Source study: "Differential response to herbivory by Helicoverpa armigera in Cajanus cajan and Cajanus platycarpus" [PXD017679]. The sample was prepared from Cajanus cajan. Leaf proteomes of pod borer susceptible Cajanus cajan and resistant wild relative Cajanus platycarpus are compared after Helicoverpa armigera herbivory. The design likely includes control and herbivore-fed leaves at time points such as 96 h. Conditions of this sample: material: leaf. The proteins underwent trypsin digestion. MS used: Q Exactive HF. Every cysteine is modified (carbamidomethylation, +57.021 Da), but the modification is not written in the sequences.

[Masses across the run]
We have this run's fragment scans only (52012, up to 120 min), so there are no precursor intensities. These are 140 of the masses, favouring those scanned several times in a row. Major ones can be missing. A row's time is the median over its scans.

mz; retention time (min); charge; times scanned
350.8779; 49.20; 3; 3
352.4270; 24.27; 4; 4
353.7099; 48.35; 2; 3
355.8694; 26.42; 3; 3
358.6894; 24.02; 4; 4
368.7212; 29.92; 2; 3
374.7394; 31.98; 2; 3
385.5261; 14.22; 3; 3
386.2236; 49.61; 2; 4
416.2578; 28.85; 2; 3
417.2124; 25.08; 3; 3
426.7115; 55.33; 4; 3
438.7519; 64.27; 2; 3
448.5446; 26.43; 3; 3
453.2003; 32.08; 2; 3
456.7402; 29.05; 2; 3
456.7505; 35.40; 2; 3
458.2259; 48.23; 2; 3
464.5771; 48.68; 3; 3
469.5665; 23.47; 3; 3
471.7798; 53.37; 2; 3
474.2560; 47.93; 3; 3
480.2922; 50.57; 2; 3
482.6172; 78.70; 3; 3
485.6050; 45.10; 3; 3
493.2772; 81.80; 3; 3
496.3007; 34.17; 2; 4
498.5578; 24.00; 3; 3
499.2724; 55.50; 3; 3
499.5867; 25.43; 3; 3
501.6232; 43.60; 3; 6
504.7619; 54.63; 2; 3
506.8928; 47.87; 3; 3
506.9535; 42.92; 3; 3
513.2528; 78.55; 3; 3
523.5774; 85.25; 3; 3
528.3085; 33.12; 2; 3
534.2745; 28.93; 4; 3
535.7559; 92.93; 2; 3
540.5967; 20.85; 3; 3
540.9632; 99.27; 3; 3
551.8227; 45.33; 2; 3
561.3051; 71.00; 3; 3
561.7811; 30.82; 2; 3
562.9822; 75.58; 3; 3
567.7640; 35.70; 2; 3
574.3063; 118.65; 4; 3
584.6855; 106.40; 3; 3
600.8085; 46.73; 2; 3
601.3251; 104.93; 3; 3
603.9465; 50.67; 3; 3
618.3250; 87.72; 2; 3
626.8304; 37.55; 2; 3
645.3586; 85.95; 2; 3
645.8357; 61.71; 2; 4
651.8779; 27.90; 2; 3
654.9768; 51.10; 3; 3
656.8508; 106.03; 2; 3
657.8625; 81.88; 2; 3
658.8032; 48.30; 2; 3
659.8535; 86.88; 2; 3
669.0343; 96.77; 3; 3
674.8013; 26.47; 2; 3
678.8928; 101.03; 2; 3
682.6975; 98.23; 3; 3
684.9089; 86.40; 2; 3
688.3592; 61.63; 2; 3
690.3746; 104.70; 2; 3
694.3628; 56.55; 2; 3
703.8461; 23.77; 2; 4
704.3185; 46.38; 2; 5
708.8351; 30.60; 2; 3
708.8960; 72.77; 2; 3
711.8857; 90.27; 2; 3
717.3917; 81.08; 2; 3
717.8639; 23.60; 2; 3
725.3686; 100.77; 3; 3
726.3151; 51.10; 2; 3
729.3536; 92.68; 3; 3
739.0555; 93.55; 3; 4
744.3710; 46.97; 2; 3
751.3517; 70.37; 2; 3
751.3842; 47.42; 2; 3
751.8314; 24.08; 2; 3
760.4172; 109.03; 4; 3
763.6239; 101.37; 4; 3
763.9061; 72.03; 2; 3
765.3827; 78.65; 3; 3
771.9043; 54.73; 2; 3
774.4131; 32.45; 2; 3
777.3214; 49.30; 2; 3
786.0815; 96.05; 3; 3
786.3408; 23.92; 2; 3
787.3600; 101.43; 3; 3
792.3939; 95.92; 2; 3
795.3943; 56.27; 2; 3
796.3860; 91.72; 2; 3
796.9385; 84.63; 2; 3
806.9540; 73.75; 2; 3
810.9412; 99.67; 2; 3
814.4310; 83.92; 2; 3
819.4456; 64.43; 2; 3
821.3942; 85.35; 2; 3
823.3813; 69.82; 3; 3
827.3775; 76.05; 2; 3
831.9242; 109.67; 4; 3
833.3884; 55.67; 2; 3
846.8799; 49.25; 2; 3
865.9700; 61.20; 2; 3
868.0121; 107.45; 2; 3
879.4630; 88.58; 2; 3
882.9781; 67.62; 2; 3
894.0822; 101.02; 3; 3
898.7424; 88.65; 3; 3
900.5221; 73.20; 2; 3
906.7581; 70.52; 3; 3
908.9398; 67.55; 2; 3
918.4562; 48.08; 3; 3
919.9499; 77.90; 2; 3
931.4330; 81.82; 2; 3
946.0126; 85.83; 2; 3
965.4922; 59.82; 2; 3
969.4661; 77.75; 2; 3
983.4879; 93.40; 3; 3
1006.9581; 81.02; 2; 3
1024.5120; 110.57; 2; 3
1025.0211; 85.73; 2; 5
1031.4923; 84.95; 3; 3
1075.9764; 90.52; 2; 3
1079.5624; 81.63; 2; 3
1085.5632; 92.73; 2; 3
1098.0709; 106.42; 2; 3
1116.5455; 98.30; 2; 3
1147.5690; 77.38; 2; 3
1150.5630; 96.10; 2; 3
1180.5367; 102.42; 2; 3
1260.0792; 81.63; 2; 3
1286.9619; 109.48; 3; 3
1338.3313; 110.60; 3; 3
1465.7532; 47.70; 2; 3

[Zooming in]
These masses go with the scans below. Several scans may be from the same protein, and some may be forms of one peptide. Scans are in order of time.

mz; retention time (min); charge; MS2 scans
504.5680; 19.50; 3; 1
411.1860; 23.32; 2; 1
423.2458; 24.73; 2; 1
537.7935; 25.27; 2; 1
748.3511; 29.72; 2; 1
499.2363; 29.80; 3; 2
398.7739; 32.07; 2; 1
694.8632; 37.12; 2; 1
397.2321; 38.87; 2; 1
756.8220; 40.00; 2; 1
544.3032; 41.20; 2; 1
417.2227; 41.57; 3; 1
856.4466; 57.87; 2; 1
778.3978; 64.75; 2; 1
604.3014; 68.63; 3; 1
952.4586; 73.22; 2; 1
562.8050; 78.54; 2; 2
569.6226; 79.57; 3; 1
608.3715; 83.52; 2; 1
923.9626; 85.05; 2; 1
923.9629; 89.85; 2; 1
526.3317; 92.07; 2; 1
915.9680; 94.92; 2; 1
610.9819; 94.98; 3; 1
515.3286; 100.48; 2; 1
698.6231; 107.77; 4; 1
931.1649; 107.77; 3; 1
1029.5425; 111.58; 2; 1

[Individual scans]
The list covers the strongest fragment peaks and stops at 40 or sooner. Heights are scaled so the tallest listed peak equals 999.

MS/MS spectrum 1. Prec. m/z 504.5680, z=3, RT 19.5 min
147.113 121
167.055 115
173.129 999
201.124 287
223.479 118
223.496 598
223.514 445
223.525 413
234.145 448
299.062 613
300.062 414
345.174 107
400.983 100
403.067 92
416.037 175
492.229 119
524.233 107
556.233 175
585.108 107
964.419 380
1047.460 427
Peptide matches:
1) VTSIM(ox)NDKDEESK	0.99
From: Elongation factor Tu (KK1_008841, A0A151TRI0)
Marked peaks: {"147.113": "y1", "173.129": "a2", "201.124": "b2", "234.145": "y2", "345.174": "y3-H2O", "492.229": "y4", "524.233": "y9-CH4SO++", "556.233": "y9++", "964.419": "y8", "1047.460": "y9-CH4SO"}

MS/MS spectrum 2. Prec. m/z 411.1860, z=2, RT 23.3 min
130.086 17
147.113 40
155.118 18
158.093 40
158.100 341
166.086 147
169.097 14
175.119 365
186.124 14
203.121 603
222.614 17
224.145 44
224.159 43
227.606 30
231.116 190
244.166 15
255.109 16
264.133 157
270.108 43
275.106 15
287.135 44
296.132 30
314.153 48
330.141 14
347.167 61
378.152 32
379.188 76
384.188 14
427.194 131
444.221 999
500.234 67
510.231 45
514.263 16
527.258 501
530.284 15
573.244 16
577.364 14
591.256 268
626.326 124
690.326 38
Peptide matches:
1) MVM(ox)PGDR	0.99
From: Elongation factor Tu (KK1_008841, A0A151TRI0)
Marked peaks: {"158.093": "y1-NH3", "175.119": "y1", "203.121": "a2", "222.614": "y4++", "231.116": "b2", "264.133": "y5-CH4SO++", "270.108": "internal PGD", "296.132": "y5++", "314.153": "b3-CH4SO", "330.141": "y3-NH3", "347.167": "y3", "378.152": "b3", "379.188": "prec-CH4SO++", "427.194": "y4-NH3", "444.221": "y4", "527.258": "y5-CH4SO", "573.244": "y5-H2O", "591.256": "y5", "626.326": "y6-CH4SO", "690.326": "y6"}

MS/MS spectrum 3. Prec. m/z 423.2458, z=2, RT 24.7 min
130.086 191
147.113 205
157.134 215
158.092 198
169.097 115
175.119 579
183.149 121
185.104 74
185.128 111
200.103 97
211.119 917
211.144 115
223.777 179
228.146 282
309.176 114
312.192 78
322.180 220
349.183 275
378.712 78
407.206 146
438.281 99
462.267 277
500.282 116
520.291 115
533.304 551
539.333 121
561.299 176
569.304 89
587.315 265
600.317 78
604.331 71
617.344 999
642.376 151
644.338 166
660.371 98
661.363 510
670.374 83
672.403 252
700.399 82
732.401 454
Peptide matches:
1) IAQAISSR	0.98
From: Protein kinase domain-containing protein (KK1_014808, A0A151SX66)
Marked peaks: {"157.134": "a2", "158.092": "y1-NH3", "175.119": "y1", "185.128": "b2", "322.180": "y6-H2O++", "349.183": "y3", "462.267": "y4", "533.304": "y5", "644.338": "y6-NH3", "661.363": "y6", "732.401": "y7"}

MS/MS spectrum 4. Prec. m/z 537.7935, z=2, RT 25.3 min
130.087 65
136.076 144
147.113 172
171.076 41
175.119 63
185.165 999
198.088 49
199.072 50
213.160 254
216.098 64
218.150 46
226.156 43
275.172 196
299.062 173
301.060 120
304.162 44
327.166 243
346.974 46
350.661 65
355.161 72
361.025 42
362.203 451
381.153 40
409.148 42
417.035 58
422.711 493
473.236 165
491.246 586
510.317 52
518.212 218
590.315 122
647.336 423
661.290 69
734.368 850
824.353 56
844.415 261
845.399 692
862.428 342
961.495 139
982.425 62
Peptide matches:
1) LVQSGVESGAK	0.99
From: methylmalonate-semialdehyde dehydrogenase (CoA acylating) (KK1_023634, A0A151T2I2)
Marked peaks: {"130.087": "y1-NH3", "147.113": "y1", "185.165": "a2", "198.088": "internal QS-H2O", "213.160": "b2", "216.098": "internal QS", "218.150": "y2", "275.172": "y3", "362.203": "y4", "422.711": "y9-H2O++", "473.236": "y5-H2O", "491.246": "y5", "590.315": "y6", "647.336": "y7", "734.368": "y8", "844.415": "y9-H2O", "845.399": "y9-NH3", "862.428": "y9", "961.495": "y10"}

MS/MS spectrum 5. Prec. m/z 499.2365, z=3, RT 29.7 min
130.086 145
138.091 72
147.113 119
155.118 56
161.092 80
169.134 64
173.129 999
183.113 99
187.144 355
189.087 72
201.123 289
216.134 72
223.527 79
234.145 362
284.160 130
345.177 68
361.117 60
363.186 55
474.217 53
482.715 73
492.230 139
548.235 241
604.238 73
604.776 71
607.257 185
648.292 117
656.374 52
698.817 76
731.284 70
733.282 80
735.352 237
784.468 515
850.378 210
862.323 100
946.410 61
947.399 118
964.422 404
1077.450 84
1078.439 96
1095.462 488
Compared with scan 1, this peptide measures about 15.99 Da lighter. Shared peaks include that scan's b2, y1, y2, y4 and y8. Shifted by that mass, divided by the ion's charge: scan 1's y9++ to 548.235.
Peptide matches:
1) VTSIMNDKDEESK	0.99
From: Elongation factor Tu (KK1_008841, A0A151TRI0)
Marked peaks: {"130.086": "y1-NH3", "147.113": "y1", "161.092": "internal TS-CO", "173.129": "a2", "183.113": "b2-H2O", "189.087": "internal TS", "201.123": "b2", "216.134": "y2-H2O", "234.145": "y2", "345.177": "y3-H2O", "361.117": "internal MND", "363.186": "y3", "474.217": "y4-H2O", "482.715": "y8++", "492.230": "y4", "548.235": "y9++", "604.776": "y10++", "607.257": "y5", "648.292": "y11++", "698.817": "y12++", "735.352": "y6", "850.378": "y7", "946.410": "y8-H2O", "947.399": "y8-NH3", "964.422": "y8", "1077.450": "y9-H2O", "1078.439": "y9-NH3", "1095.462": "y9"}

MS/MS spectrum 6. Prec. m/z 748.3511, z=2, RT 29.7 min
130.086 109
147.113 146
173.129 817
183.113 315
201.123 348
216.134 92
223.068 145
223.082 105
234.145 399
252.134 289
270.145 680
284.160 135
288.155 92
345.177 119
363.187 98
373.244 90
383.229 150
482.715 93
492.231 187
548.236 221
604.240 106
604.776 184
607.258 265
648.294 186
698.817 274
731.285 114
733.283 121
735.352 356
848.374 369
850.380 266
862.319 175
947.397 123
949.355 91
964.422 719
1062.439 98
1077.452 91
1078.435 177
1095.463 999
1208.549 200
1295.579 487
The same neutral mass as scan 5, in a different charge state and at about the same time. Recurring here: scan 5's y7, y8, y8++, y9, y9++, y10++, y11++ and y12++.
Peptide matches:
1) VTSIMNDKDEESK	0.99
From: Elongation factor Tu (KK1_008841, A0A151TRI0)
Marked peaks: {"130.086": "y1-NH3", "147.113": "y1", "173.129": "a2", "183.113": "b2-H2O", "201.123": "b2", "216.134": "y2-H2O", "234.145": "y2", "270.145": "b3-H2O", "288.155": "b3", "345.177": "y3-H2O", "363.187": "y3", "383.229": "b4-H2O", "482.715": "y8++", "492.231": "y4", "548.236": "y9++", "604.776": "y10++", "607.258": "y5", "648.294": "y11++", "698.817": "y12++", "735.352": "y6", "850.380": "y7", "947.397": "y8-NH3", "964.422": "y8", "1077.452": "y9-H2O", "1078.435": "y9-NH3", "1095.463": "y9", "1208.549": "y10", "1295.579": "y11"}

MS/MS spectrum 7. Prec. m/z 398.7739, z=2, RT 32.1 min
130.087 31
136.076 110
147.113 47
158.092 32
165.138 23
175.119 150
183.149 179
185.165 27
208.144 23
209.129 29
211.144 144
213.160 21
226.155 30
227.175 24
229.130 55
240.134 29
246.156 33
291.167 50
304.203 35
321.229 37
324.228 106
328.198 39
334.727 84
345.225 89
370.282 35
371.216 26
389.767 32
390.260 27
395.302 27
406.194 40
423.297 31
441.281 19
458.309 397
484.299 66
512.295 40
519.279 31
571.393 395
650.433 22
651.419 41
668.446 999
Peptide matches:
1) KPLLVAR	0.99
From: Protein kinase domain-containing protein (KK1_014808, A0A151SX66)
Marked peaks: {"158.092": "y1-NH3", "175.119": "y1", "183.149": "internal PL-CO", "185.165": "internal LV-CO", "208.144": "b2-H2O", "209.129": "b2-NH3", "211.144": "internal PL", "213.160": "internal LV", "226.155": "b2", "227.175": "internal LL", "229.130": "y2-NH3", "246.156": "y2", "321.229": "b3-H2O", "324.228": "internal PLL", "328.198": "y3-NH3", "334.727": "y6++", "345.225": "y3", "389.767": "prec-H2O++", "390.260": "prec-NH3++", "423.297": "internal PLLV", "441.281": "y4-NH3", "458.309": "y4", "571.393": "y5", "651.419": "y6-NH3", "668.446": "y6"}
Likely interfering peptide: GRGQIYLDGSK, charge 3, m/z 398.55; its peaks: y1 147.113, y3 291.167, y4 406.194, b5 512.295, y5 519.279

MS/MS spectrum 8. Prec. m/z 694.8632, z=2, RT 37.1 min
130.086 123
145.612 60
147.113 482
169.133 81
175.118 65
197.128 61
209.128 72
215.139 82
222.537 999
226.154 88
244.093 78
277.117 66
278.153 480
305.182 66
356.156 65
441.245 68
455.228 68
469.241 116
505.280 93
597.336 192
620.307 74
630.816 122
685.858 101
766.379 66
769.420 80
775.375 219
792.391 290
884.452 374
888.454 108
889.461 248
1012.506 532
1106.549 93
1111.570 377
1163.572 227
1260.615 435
Peptide matches: no peptide assigned

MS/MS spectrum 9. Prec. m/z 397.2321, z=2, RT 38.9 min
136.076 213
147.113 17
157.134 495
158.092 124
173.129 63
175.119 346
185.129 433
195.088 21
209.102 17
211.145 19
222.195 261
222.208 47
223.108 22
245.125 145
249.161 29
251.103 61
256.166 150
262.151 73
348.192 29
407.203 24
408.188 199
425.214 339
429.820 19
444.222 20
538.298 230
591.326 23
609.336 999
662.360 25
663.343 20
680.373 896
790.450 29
Peptide matches:
1) IAAIYSR	0.99
From: Protein kinase domain-containing protein (KK1_014808, A0A151SX66)
Marked peaks: {"136.076": "imm(Y)", "157.134": "a2", "158.092": "y1-NH3", "175.119": "y1", "185.129": "b2", "223.108": "internal YS-CO", "245.125": "y2-NH3", "251.103": "internal YS", "256.166": "b3", "262.151": "y2", "348.192": "internal AIY", "407.203": "y3-H2O", "408.188": "y3-NH3", "425.214": "y3", "538.298": "y4", "591.326": "y5-H2O", "609.336": "y5", "662.360": "y6-H2O", "663.343": "y6-NH3", "680.373": "y6"}

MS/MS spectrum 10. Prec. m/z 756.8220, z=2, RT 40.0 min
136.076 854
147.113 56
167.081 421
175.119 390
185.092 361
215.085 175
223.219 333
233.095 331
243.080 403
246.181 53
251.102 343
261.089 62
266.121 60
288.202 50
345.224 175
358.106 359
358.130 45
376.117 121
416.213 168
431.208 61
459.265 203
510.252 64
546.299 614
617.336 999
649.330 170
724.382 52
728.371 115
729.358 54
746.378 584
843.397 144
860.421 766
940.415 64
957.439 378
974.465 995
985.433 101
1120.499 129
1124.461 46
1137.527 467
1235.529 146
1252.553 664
Peptide matches:
1) EMDYNNEASNGIR	0.99
From: Protein kinase domain-containing protein (KK1_014808, A0A151SX66)
Marked peaks: {"136.076": "imm(Y)", "175.119": "y1", "233.095": "a2", "243.080": "b2-H2O", "261.089": "b2", "288.202": "y2", "345.224": "y3", "358.106": "b3-H2O", "376.117": "b3", "459.265": "y4", "546.299": "y5", "617.336": "y6", "728.371": "y7-H2O", "729.358": "y7-NH3", "746.378": "y7", "843.397": "y8-NH3", "860.421": "y8", "957.439": "y9-NH3", "974.465": "y9", "1120.499": "y10-NH3", "1137.527": "y10", "1235.529": "y11-NH3", "1252.553": "y11"}

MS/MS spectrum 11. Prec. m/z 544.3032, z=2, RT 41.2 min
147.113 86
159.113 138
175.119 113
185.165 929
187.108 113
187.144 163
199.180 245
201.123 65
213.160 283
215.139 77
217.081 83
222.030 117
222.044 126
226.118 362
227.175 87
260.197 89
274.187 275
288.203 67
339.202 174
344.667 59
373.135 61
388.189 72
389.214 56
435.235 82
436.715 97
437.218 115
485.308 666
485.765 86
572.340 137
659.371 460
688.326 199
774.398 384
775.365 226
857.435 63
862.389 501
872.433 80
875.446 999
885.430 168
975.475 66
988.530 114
Peptide matches:
1) VLTDSSPQLK	0.99
From: Protein kinase domain-containing protein (KK1_014808, A0A151SX66)
Marked peaks: {"147.113": "y1", "185.165": "a2", "187.144": "internal LT-CO", "213.160": "b2", "215.139": "internal LT", "217.081": "internal TD", "226.118": "internal PQ", "260.197": "y2", "339.202": "internal PQL", "485.308": "y4", "485.765": "y9-H2O++", "572.340": "y5", "659.371": "y6", "774.398": "y7", "857.435": "y8-H2O", "875.446": "y8", "988.530": "y9"}

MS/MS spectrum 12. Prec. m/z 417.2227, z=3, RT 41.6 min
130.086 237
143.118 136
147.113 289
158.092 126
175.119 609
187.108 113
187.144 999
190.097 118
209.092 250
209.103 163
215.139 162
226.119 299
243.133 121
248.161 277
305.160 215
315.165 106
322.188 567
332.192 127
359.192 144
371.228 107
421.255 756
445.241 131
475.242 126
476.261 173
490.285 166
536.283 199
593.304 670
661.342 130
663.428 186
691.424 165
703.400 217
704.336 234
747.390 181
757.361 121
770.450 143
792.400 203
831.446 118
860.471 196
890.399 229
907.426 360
Peptide matches:
1) TLKDAQGDVFR	0.99
From: methylmalonate-semialdehyde dehydrogenase (CoA acylating) (KK1_023634, A0A151T2I2)
Marked peaks: {"158.092": "y1-NH3", "175.119": "y1", "187.144": "a2", "215.139": "b2", "305.160": "y2-NH3", "315.165": "internal KDA", "322.188": "y2", "421.255": "y3", "536.283": "y4", "593.304": "y5", "704.336": "y6-NH3", "792.400": "y7", "890.399": "y8-NH3", "907.426": "y8"}

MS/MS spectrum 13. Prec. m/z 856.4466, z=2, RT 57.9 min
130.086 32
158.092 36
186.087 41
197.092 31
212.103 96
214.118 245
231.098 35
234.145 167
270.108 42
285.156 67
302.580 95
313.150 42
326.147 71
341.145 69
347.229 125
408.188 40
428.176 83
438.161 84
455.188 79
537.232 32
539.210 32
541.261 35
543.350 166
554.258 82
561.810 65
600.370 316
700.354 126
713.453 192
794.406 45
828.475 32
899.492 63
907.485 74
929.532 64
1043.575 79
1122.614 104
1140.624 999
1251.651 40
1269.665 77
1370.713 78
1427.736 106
Peptide matches:
1) VNAGTEPNTDLGPVISK	0.99
From: methylmalonate-semialdehyde dehydrogenase (CoA acylating) (KK1_023634, A0A151T2I2)
Marked peaks: {"130.086": "y1-NH3", "158.092": "internal NA-CO", "186.087": "internal NA", "197.092": "b2-NH3", "212.103": "internal PN", "214.118": "b2", "231.098": "internal TE", "234.145": "y2", "285.156": "b3", "313.150": "internal PNT", "341.145": "internal EPN", "347.229": "y3", "428.176": "internal PNTD", "541.261": "internal PNTDL", "543.350": "y5", "554.258": "b6-H2O", "561.810": "y11-H2O++", "600.370": "y6", "713.453": "y7", "828.475": "y8", "929.532": "y9", "1043.575": "y10", "1122.614": "y11-H2O", "1140.624": "y11", "1251.651": "y12-H2O", "1269.665": "y12", "1370.713": "y13", "1427.736": "y14"}

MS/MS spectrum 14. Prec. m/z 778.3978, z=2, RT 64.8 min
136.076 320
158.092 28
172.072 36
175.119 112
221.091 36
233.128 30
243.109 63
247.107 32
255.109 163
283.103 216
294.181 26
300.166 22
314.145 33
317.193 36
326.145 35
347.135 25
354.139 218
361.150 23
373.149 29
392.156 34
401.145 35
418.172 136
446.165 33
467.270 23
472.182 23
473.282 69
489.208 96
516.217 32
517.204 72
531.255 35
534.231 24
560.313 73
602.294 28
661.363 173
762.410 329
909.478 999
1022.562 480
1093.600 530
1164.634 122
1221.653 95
Peptide matches:
1) YGNGAAIFTTSGVAAR	0.99
From: methylmalonate-semialdehyde dehydrogenase (CoA acylating) (KK1_023634, A0A151T2I2)
Marked peaks: {"136.076": "imm(Y)", "158.092": "y1-NH3", "172.072": "internal GN", "175.119": "y1", "221.091": "b2", "243.109": "internal NGA", "300.166": "y3-NH3", "314.145": "internal NGAA", "317.193": "y3", "392.156": "b4", "446.165": "b5-NH3", "473.282": "y5", "516.217": "b6-H2O", "517.204": "b6-NH3", "534.231": "b6", "560.313": "y6", "661.363": "y7", "762.410": "y8", "909.478": "y9", "1022.562": "y10", "1093.600": "y11", "1164.634": "y12", "1221.653": "y13"}

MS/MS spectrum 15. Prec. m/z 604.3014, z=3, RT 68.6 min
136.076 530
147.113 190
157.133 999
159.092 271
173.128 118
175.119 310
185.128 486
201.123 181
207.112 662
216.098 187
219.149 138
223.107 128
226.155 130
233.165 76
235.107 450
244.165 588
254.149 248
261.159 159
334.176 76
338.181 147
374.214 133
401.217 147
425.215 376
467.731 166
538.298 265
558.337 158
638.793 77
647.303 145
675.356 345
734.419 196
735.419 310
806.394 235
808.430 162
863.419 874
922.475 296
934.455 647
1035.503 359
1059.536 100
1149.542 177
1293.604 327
Peptide matches:
1) AISFVGSNTAGMHIYSR	0.99
From: methylmalonate-semialdehyde dehydrogenase (CoA acylating) (KK1_023634, A0A151T2I2)
Marked peaks: {"136.076": "imm(Y)", "157.133": "a2", "173.128": "internal IS-CO", "175.119": "y1", "185.128": "b2", "201.123": "internal IS", "207.112": "internal SF-CO", "216.098": "internal NT", "235.107": "internal SF", "244.165": "a3", "254.149": "b3-H2O", "334.176": "internal SFV", "338.181": "y5++", "401.217": "b4-H2O", "425.215": "y3", "467.731": "y8++", "538.298": "y4", "638.793": "y12-NH3++", "647.303": "y12++", "675.356": "y5", "806.394": "y6", "863.419": "y7", "934.455": "y8", "1035.503": "y9", "1149.542": "y10", "1293.604": "y12"}

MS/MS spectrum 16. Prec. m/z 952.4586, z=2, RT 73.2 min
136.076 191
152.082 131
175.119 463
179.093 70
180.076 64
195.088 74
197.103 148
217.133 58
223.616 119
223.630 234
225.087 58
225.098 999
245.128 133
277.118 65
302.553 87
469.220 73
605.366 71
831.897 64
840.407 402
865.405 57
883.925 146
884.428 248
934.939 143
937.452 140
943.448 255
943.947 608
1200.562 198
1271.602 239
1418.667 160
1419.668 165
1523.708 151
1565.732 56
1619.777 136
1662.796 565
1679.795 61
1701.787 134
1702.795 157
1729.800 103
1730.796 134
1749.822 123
Peptide matches:
1) HSPFFAGYRPQFYMR	0.90
From: Elongation factor Tu (KK1_008841, A0A151TRI0)
Marked peaks: {"136.076": "imm(Y)", "175.119": "y1", "197.103": "a2", "217.133": "internal PF-CO", "225.098": "b2", "245.128": "internal PF", "469.220": "b4", "831.897": "y13-NH3++", "840.407": "y13++", "865.405": "b14++", "883.925": "y14++", "884.428": "y14++ M+1", "943.448": "prec-H2O++", "943.947": "prec-NH3++", "1200.562": "y9-NH3", "1271.602": "b11-NH3", "1418.667": "b12-NH3", "1419.668": "b12-NH3 M+1", "1565.732": "y12-NH3", "1662.796": "y13-NH3", "1679.795": "y13", "1701.787": "a14", "1702.795": "a14 M+1", "1729.800": "b14", "1730.796": "b14 M+1", "1749.822": "y14-NH3"}

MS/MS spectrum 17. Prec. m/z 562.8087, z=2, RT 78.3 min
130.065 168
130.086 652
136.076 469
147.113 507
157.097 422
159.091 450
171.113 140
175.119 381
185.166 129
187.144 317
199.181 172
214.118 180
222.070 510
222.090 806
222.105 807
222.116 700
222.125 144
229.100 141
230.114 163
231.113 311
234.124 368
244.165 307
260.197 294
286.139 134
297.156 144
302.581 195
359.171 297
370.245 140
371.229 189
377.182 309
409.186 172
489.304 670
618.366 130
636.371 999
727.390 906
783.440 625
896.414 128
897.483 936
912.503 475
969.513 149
Peptide matches:
1) AGVNFFTQIK	0.99
From: methylmalonate-semialdehyde dehydrogenase (CoA acylating) (KK1_023634, A0A151T2I2)
Marked peaks: {"130.086": "y1-NH3", "147.113": "y1", "260.197": "y2", "359.171": "internal FTQ-H2O", "370.245": "y3-H2O", "371.229": "y3-NH3", "377.182": "internal FTQ", "409.186": "internal NFF", "489.304": "y4", "618.366": "y5-H2O", "636.371": "y5", "783.440": "y6", "897.483": "y7"}

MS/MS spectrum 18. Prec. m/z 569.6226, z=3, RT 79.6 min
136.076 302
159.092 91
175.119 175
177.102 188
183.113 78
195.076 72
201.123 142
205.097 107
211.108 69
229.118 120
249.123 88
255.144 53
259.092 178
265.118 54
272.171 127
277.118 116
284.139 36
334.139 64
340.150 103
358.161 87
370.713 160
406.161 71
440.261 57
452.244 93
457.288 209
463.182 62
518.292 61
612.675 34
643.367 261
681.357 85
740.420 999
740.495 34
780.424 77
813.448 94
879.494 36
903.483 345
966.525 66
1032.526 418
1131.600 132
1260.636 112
Peptide matches:
1) LGFEEVEYPWGKPR	0.99
From: Anthranilate N-benzoyltransferase protein 1 (KK1_046478, A0A151QR18)
Marked peaks: {"136.076": "imm(Y)", "159.092": "imm(W)", "175.119": "y1", "177.102": "internal GF-CO", "201.123": "internal EV-CO", "205.097": "internal GF", "211.108": "internal EV-H2O", "229.118": "internal EV", "249.123": "internal FE-CO", "255.144": "y2-NH3", "259.092": "internal EE", "272.171": "y2", "277.118": "internal FE", "284.139": "internal PW", "334.139": "internal GFE", "340.150": "internal EEV-H2O", "358.161": "internal EEV", "370.713": "y6++", "406.161": "internal FEE", "440.261": "y4-NH3", "452.244": "y7++", "457.288": "y4", "463.182": "internal GFEE", "643.367": "y5", "740.420": "y6", "903.483": "y7", "1032.526": "y8", "1131.600": "y9", "1260.636": "y10"}

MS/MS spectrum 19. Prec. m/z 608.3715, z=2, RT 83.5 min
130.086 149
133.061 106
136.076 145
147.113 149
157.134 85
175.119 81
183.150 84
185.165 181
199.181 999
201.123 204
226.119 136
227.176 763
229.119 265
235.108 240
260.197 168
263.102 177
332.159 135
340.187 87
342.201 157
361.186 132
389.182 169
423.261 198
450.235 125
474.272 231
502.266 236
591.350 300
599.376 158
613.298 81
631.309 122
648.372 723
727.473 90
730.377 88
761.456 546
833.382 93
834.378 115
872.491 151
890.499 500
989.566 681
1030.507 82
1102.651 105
Peptide matches:
1) ILVELGPAYIK	0.99
From: Protein kinase domain-containing protein (KK1_014808, A0A151SX66)
Marked peaks: {"130.086": "y1-NH3", "136.076": "imm(Y)", "147.113": "y1", "199.181": "a2", "201.123": "internal VE-CO", "226.119": "internal GPA", "227.176": "b2", "229.119": "internal VE", "235.108": "internal AY", "260.197": "y2", "332.159": "internal PAY", "342.201": "internal LVE", "389.182": "internal GPAY", "423.261": "y3", "591.350": "y5", "648.372": "y6", "761.456": "y7", "872.491": "y8-H2O", "890.499": "y8", "989.566": "y9", "1102.651": "y10"}

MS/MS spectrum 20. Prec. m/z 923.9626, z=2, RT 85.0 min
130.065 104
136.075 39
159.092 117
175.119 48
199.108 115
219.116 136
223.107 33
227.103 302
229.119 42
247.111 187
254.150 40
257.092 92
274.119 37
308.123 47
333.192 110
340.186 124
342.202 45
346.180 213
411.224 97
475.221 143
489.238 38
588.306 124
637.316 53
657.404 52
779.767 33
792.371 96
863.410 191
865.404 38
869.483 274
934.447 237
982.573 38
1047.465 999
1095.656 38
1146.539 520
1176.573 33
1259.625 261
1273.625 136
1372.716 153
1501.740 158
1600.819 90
Peptide matches:
1) M(ox)VVELIVPVACEQGMR	0.90
From: Elongation factor Tu (KK1_008841, A0A151TRI0) (or a close relative)
Marked peaks: {"175.119": "y1", "219.116": "a2", "229.119": "internal VE", "247.111": "b2", "342.202": "internal VEL", "346.180": "b3", "411.224": "b4-CH4SO", "475.221": "b4", "588.306": "b5", "1047.465": "y9", "1146.539": "y10", "1259.625": "y11", "1372.716": "y12", "1501.740": "y13", "1600.819": "y14"}

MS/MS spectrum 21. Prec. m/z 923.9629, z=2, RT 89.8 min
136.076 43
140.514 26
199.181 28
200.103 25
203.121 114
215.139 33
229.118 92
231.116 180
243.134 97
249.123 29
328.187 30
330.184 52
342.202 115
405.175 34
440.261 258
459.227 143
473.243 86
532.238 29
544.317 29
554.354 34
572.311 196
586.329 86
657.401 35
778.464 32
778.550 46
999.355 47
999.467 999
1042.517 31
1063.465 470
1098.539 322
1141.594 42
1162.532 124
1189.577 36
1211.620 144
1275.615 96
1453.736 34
Peptide matches:
1) MVVELIVPVACEQGM(ox)R	0.90
From: Elongation factor Tu (KK1_008841, A0A151TRI0) (or a close relative)
Marked peaks: {"203.121": "a2", "231.116": "b2", "328.187": "internal VVE", "330.184": "b3", "342.202": "internal VEL", "459.227": "b4", "532.238": "y9++", "544.317": "a5", "572.311": "b5", "999.467": "y9-CH4SO", "1063.465": "y9", "1098.539": "y10-CH4SO", "1162.532": "y10", "1211.620": "y11-CH4SO", "1275.615": "y11", "1453.736": "y13-CH4SO"}

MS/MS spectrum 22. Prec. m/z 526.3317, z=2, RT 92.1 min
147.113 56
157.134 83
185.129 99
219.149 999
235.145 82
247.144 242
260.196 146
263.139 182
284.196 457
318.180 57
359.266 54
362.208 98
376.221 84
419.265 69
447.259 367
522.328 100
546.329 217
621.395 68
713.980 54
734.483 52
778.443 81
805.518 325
Peptide matches:
1) FVAIVYVLK	0.99
From: Elongation factor Tu (KK1_008841, A0A151TRI0)
Marked peaks: {"147.113": "y1", "157.134": "internal AI-CO", "185.129": "internal AI", "219.149": "a2", "235.145": "internal VY-CO", "247.144": "b2", "260.196": "y2", "263.139": "internal VY", "284.196": "internal VAI", "318.180": "b3", "359.266": "y3", "362.208": "internal VYV", "376.221": "internal IVY", "447.259": "internal AIVY", "522.328": "y4", "621.395": "y5", "734.483": "y6", "805.518": "y7"}

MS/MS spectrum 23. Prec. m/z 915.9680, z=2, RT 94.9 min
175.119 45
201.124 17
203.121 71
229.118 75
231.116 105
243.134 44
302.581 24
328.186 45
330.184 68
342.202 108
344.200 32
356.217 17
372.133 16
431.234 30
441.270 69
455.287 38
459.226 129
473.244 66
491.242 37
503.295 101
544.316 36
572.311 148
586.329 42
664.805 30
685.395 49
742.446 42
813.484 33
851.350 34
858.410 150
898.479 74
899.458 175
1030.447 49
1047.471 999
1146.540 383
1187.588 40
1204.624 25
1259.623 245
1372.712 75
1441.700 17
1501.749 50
Compared with scan 20, the neutral mass is about 15.99 Da lighter. The peaks in common include that scan's y1, y9, y10, y11, y12 and y13. Shifted by that mass: scan 20's b2 to 231.116, b3 to 330.184, b4 to 459.226, b5 to 572.311.
Peptide matches:
1) MVVELIVPVACEQGMR	0.99
From: Elongation factor Tu (KK1_008841, A0A151TRI0) (or a close relative)
Marked peaks: {"175.119": "y1", "201.124": "internal VE-CO", "203.121": "a2", "229.118": "internal VE", "231.116": "b2", "243.134": "internal EL", "328.186": "internal VVE", "330.184": "b3", "342.202": "internal VEL", "356.217": "internal ELI", "431.234": "a4", "441.270": "internal VVEL", "455.287": "internal VELI", "459.226": "b4", "491.242": "y4", "544.316": "a5", "572.311": "b5", "685.395": "b6", "851.350": "y7", "1030.447": "y9-NH3", "1047.471": "y9", "1146.540": "y10", "1259.623": "y11", "1372.712": "y12", "1501.749": "y13"}

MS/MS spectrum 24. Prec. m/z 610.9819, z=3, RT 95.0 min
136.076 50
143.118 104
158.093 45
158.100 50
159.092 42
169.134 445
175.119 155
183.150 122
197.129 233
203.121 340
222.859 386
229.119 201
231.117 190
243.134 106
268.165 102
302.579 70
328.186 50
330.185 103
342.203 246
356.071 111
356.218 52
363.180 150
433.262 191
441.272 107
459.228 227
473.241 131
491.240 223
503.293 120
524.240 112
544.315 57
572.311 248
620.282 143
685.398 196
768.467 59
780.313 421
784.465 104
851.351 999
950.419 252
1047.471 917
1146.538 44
The same neutral mass as scan 23, in a different charge state and at about the same time. Recurring here: scan 23's b4, b5, b6, y1, y4, y7, y9 and y10.
Peptide matches:
1) MVVELIVPVACEQGMR	0.99
From: Elongation factor Tu (KK1_008841, A0A151TRI0) (or a close relative)
Marked peaks: {"158.093": "y1-NH3", "169.134": "internal VP-CO", "175.119": "y1", "197.129": "internal VP", "203.121": "a2", "229.119": "internal VE", "231.117": "b2", "243.134": "internal EL", "268.165": "internal PVA", "328.186": "internal VVE", "330.185": "b3", "342.203": "internal VEL", "356.218": "internal ELI", "363.180": "y3", "441.272": "internal VVEL", "459.228": "b4", "491.240": "y4", "524.240": "y9++", "544.315": "a5", "572.311": "b5", "620.282": "y5", "685.398": "b6", "780.313": "y6", "784.465": "b7", "851.351": "y7", "950.419": "y8", "1047.471": "y9", "1146.538": "y10"}

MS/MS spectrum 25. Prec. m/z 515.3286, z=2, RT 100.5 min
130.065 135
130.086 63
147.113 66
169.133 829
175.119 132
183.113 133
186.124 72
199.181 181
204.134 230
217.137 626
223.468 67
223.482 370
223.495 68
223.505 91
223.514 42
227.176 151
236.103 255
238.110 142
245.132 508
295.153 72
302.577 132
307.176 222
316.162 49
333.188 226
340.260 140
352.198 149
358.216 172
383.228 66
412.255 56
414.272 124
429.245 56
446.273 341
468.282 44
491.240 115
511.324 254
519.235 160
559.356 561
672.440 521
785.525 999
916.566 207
Peptide matches:
1) LMLLLLGTR	0.99
From: Protein kinase domain-containing protein (KK1_014808, A0A151SX66)
Marked peaks: {"175.119": "y1", "199.181": "internal LL-CO", "217.137": "a2", "227.176": "internal LL", "245.132": "b2", "316.162": "y3-NH3", "333.188": "y3", "340.260": "internal LLL", "358.216": "b3", "429.245": "y4-NH3", "446.273": "y4", "559.356": "y5", "672.440": "y6", "785.525": "y7", "916.566": "y8"}

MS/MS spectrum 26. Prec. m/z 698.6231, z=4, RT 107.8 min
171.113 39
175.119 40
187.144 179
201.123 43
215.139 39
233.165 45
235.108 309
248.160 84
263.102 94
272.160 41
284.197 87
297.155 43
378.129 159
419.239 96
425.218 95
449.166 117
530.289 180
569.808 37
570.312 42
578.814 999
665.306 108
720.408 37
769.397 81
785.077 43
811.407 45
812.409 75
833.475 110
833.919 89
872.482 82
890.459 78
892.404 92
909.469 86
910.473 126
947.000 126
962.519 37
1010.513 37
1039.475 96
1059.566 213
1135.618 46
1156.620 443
Peptide matches:
1) DFDALSKDFVTLGLLPPTADKEAVTK	0.90
From: Protein kinase domain-containing protein (KK1_014808, A0A151SX66)
Marked peaks: {"171.113": "internal LG", "187.144": "internal TL-CO", "201.123": "y4-NH3++", "215.139": "internal TL", "235.108": "a2", "248.160": "y2", "263.102": "b2", "272.160": "internal ALS", "284.197": "internal LGL", "378.129": "b3", "449.166": "b4", "530.289": "y10++", "569.808": "y11-H2O++", "570.312": "y11-H2O++ M+1", "578.814": "y11++", "720.408": "y14++", "892.404": "b8", "962.519": "y9", "1039.475": "b9", "1059.566": "y10", "1156.620": "y11"}

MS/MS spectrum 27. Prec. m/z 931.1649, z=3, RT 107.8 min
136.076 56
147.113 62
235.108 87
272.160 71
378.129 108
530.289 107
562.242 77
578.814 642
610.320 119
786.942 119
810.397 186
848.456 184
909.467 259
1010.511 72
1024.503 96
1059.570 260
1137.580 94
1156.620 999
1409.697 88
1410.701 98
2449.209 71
The same neutral mass as scan 26, at another charge and at about the same time. Shared peaks include scan 26's b3, y10, y10++, y11 and y11++.
Peptide matches:
1) DFDALSKDFVTLGLLPPTADKEAVTK	0.60
2) something unlisted	0.40
From: Protein kinase domain-containing protein (KK1_014808, A0A151SX66), if the peptide is right
Marked peaks: {"147.113": "y1", "235.108": "a2", "272.160": "internal ALS", "378.129": "b3", "530.289": "y10++", "578.814": "y11++", "610.320": "internal PPTADK", "1059.570": "y10", "1156.620": "y11", "1409.697": "b13", "1410.701": "b13 M+1"}

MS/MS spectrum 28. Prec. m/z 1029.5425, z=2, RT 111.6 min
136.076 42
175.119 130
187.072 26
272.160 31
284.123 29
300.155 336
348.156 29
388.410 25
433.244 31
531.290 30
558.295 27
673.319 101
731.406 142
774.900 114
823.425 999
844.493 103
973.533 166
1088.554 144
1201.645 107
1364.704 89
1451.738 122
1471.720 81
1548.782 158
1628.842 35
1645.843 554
Peptide matches:
1) ADLIPPSYLDELSLLQDR	0.99
From: Protein kinase domain-containing protein (KK1_014808, A0A151SX66)
Marked peaks: {"136.076": "imm(Y)", "175.119": "y1", "187.072": "b2", "272.160": "a3", "300.155": "b3", "348.156": "internal PSY", "531.290": "y4", "558.295": "internal PPSYL", "673.319": "internal PPSYLD", "731.406": "y6", "774.900": "y13++", "823.425": "y14++", "844.493": "y7", "973.533": "y8", "1088.554": "y9", "1201.645": "y10", "1364.704": "y11", "1451.738": "y12", "1548.782": "y13", "1645.843": "y14"}

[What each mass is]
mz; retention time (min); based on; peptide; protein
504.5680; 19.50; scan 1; VTSIM(ox)NDKDEESK; Elongation factor Tu (A0A151TRI0)
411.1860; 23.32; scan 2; MVM(ox)PGDR; Elongation factor Tu (A0A151TRI0)
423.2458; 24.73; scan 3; IAQAISSR; Protein kinase domain-containing protein (A0A151SX66)
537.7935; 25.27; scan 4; LVQSGVESGAK; methylmalonate-semialdehyde dehydrogenase (CoA acylating) (A0A151T2I2)
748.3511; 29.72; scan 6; VTSIMNDKDEESK; Elongation factor Tu (A0A151TRI0)
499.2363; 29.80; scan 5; VTSIMNDKDEESK; Elongation factor Tu (A0A151TRI0)
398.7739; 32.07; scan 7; KPLLVAR; Protein kinase domain-containing protein (A0A151SX66)
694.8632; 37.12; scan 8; unassigned; -
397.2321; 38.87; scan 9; IAAIYSR; Protein kinase domain-containing protein (A0A151SX66)
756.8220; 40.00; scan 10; EMDYNNEASNGIR; Protein kinase domain-containing protein (A0A151SX66)
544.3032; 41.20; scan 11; VLTDSSPQLK; Protein kinase domain-containing protein (A0A151SX66)
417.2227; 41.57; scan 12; TLKDAQGDVFR; methylmalonate-semialdehyde dehydrogenase (CoA acylating) (A0A151T2I2)
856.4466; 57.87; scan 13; VNAGTEPNTDLGPVISK; methylmalonate-semialdehyde dehydrogenase (CoA acylating) (A0A151T2I2)
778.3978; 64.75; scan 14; YGNGAAIFTTSGVAAR; methylmalonate-semialdehyde dehydrogenase (CoA acylating) (A0A151T2I2)
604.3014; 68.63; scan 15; AISFVGSNTAGMHIYSR; methylmalonate-semialdehyde dehydrogenase (CoA acylating) (A0A151T2I2)
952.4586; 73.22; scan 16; HSPFFAGYRPQFYMR; Elongation factor Tu (A0A151TRI0)
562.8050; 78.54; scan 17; AGVNFFTQIK; methylmalonate-semialdehyde dehydrogenase (CoA acylating) (A0A151T2I2)
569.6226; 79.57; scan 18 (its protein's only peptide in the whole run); LGFEEVEYPWGKPR; Anthranilate N-benzoyltransferase protein 1 (A0A151QR18) (rests on one peptide)
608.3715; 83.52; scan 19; ILVELGPAYIK; Protein kinase domain-containing protein (A0A151SX66)
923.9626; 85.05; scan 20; M(ox)VVELIVPVACEQGMR; Elongation factor Tu (A0A151TRI0) (or a close relative)
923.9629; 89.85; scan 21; MVVELIVPVACEQGM(ox)R; Elongation factor Tu (A0A151TRI0) (or a close relative)
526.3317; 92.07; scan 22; FVAIVYVLK; Elongation factor Tu (A0A151TRI0)
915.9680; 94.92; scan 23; MVVELIVPVACEQGMR; Elongation factor Tu (A0A151TRI0) (or a close relative)
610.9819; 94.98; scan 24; MVVELIVPVACEQGMR; Elongation factor Tu (A0A151TRI0) (or a close relative)
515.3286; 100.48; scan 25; LMLLLLGTR; Protein kinase domain-containing protein (A0A151SX66)
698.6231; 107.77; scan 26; DFDALSKDFVTLGLLPPTADKEAVTK; Protein kinase domain-containing protein (A0A151SX66)
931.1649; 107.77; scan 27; DFDALSKDFVTLGLLPPTADKEAVTK (uncertain); Protein kinase domain-containing protein (A0A151SX66), if the peptide is right
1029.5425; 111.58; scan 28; ADLIPPSYLDELSLLQDR; Protein kinase domain-containing protein (A0A151SX66)

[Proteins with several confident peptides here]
- Scans 1, 2, 5, 6, 16, 20, 21, 22, 23 and 24: 5 peptides of Elongation factor Tu (KK1_008841, A0A151TRI0). These scans cover residues 386-394, 401-415, 423-442 and 445-460 of its 480 residues. 1 of the peptides could also come from a close relative.
- Scans 3, 7, 9, 10, 11, 19, 25, 26 and 28: 9 peptides of Protein kinase domain-containing protein (KK1_014808, A0A151SX66). These scans cover residues 75-88, 103-139, 243-255, 364-389, 465-474 and 588-596 of its 698 residues. Scan 27 may belong here too.
- Scans 4, 12, 13, 14, 15 and 17: 6 peptides of methylmalonate-semialdehyde dehydrogenase (CoA acylating) (KK1_023634, A0A151T2I2). These scans cover residues 167-177, 293-309, 382-398, 407-417, 480-495 and 538-547 of its 572 residues.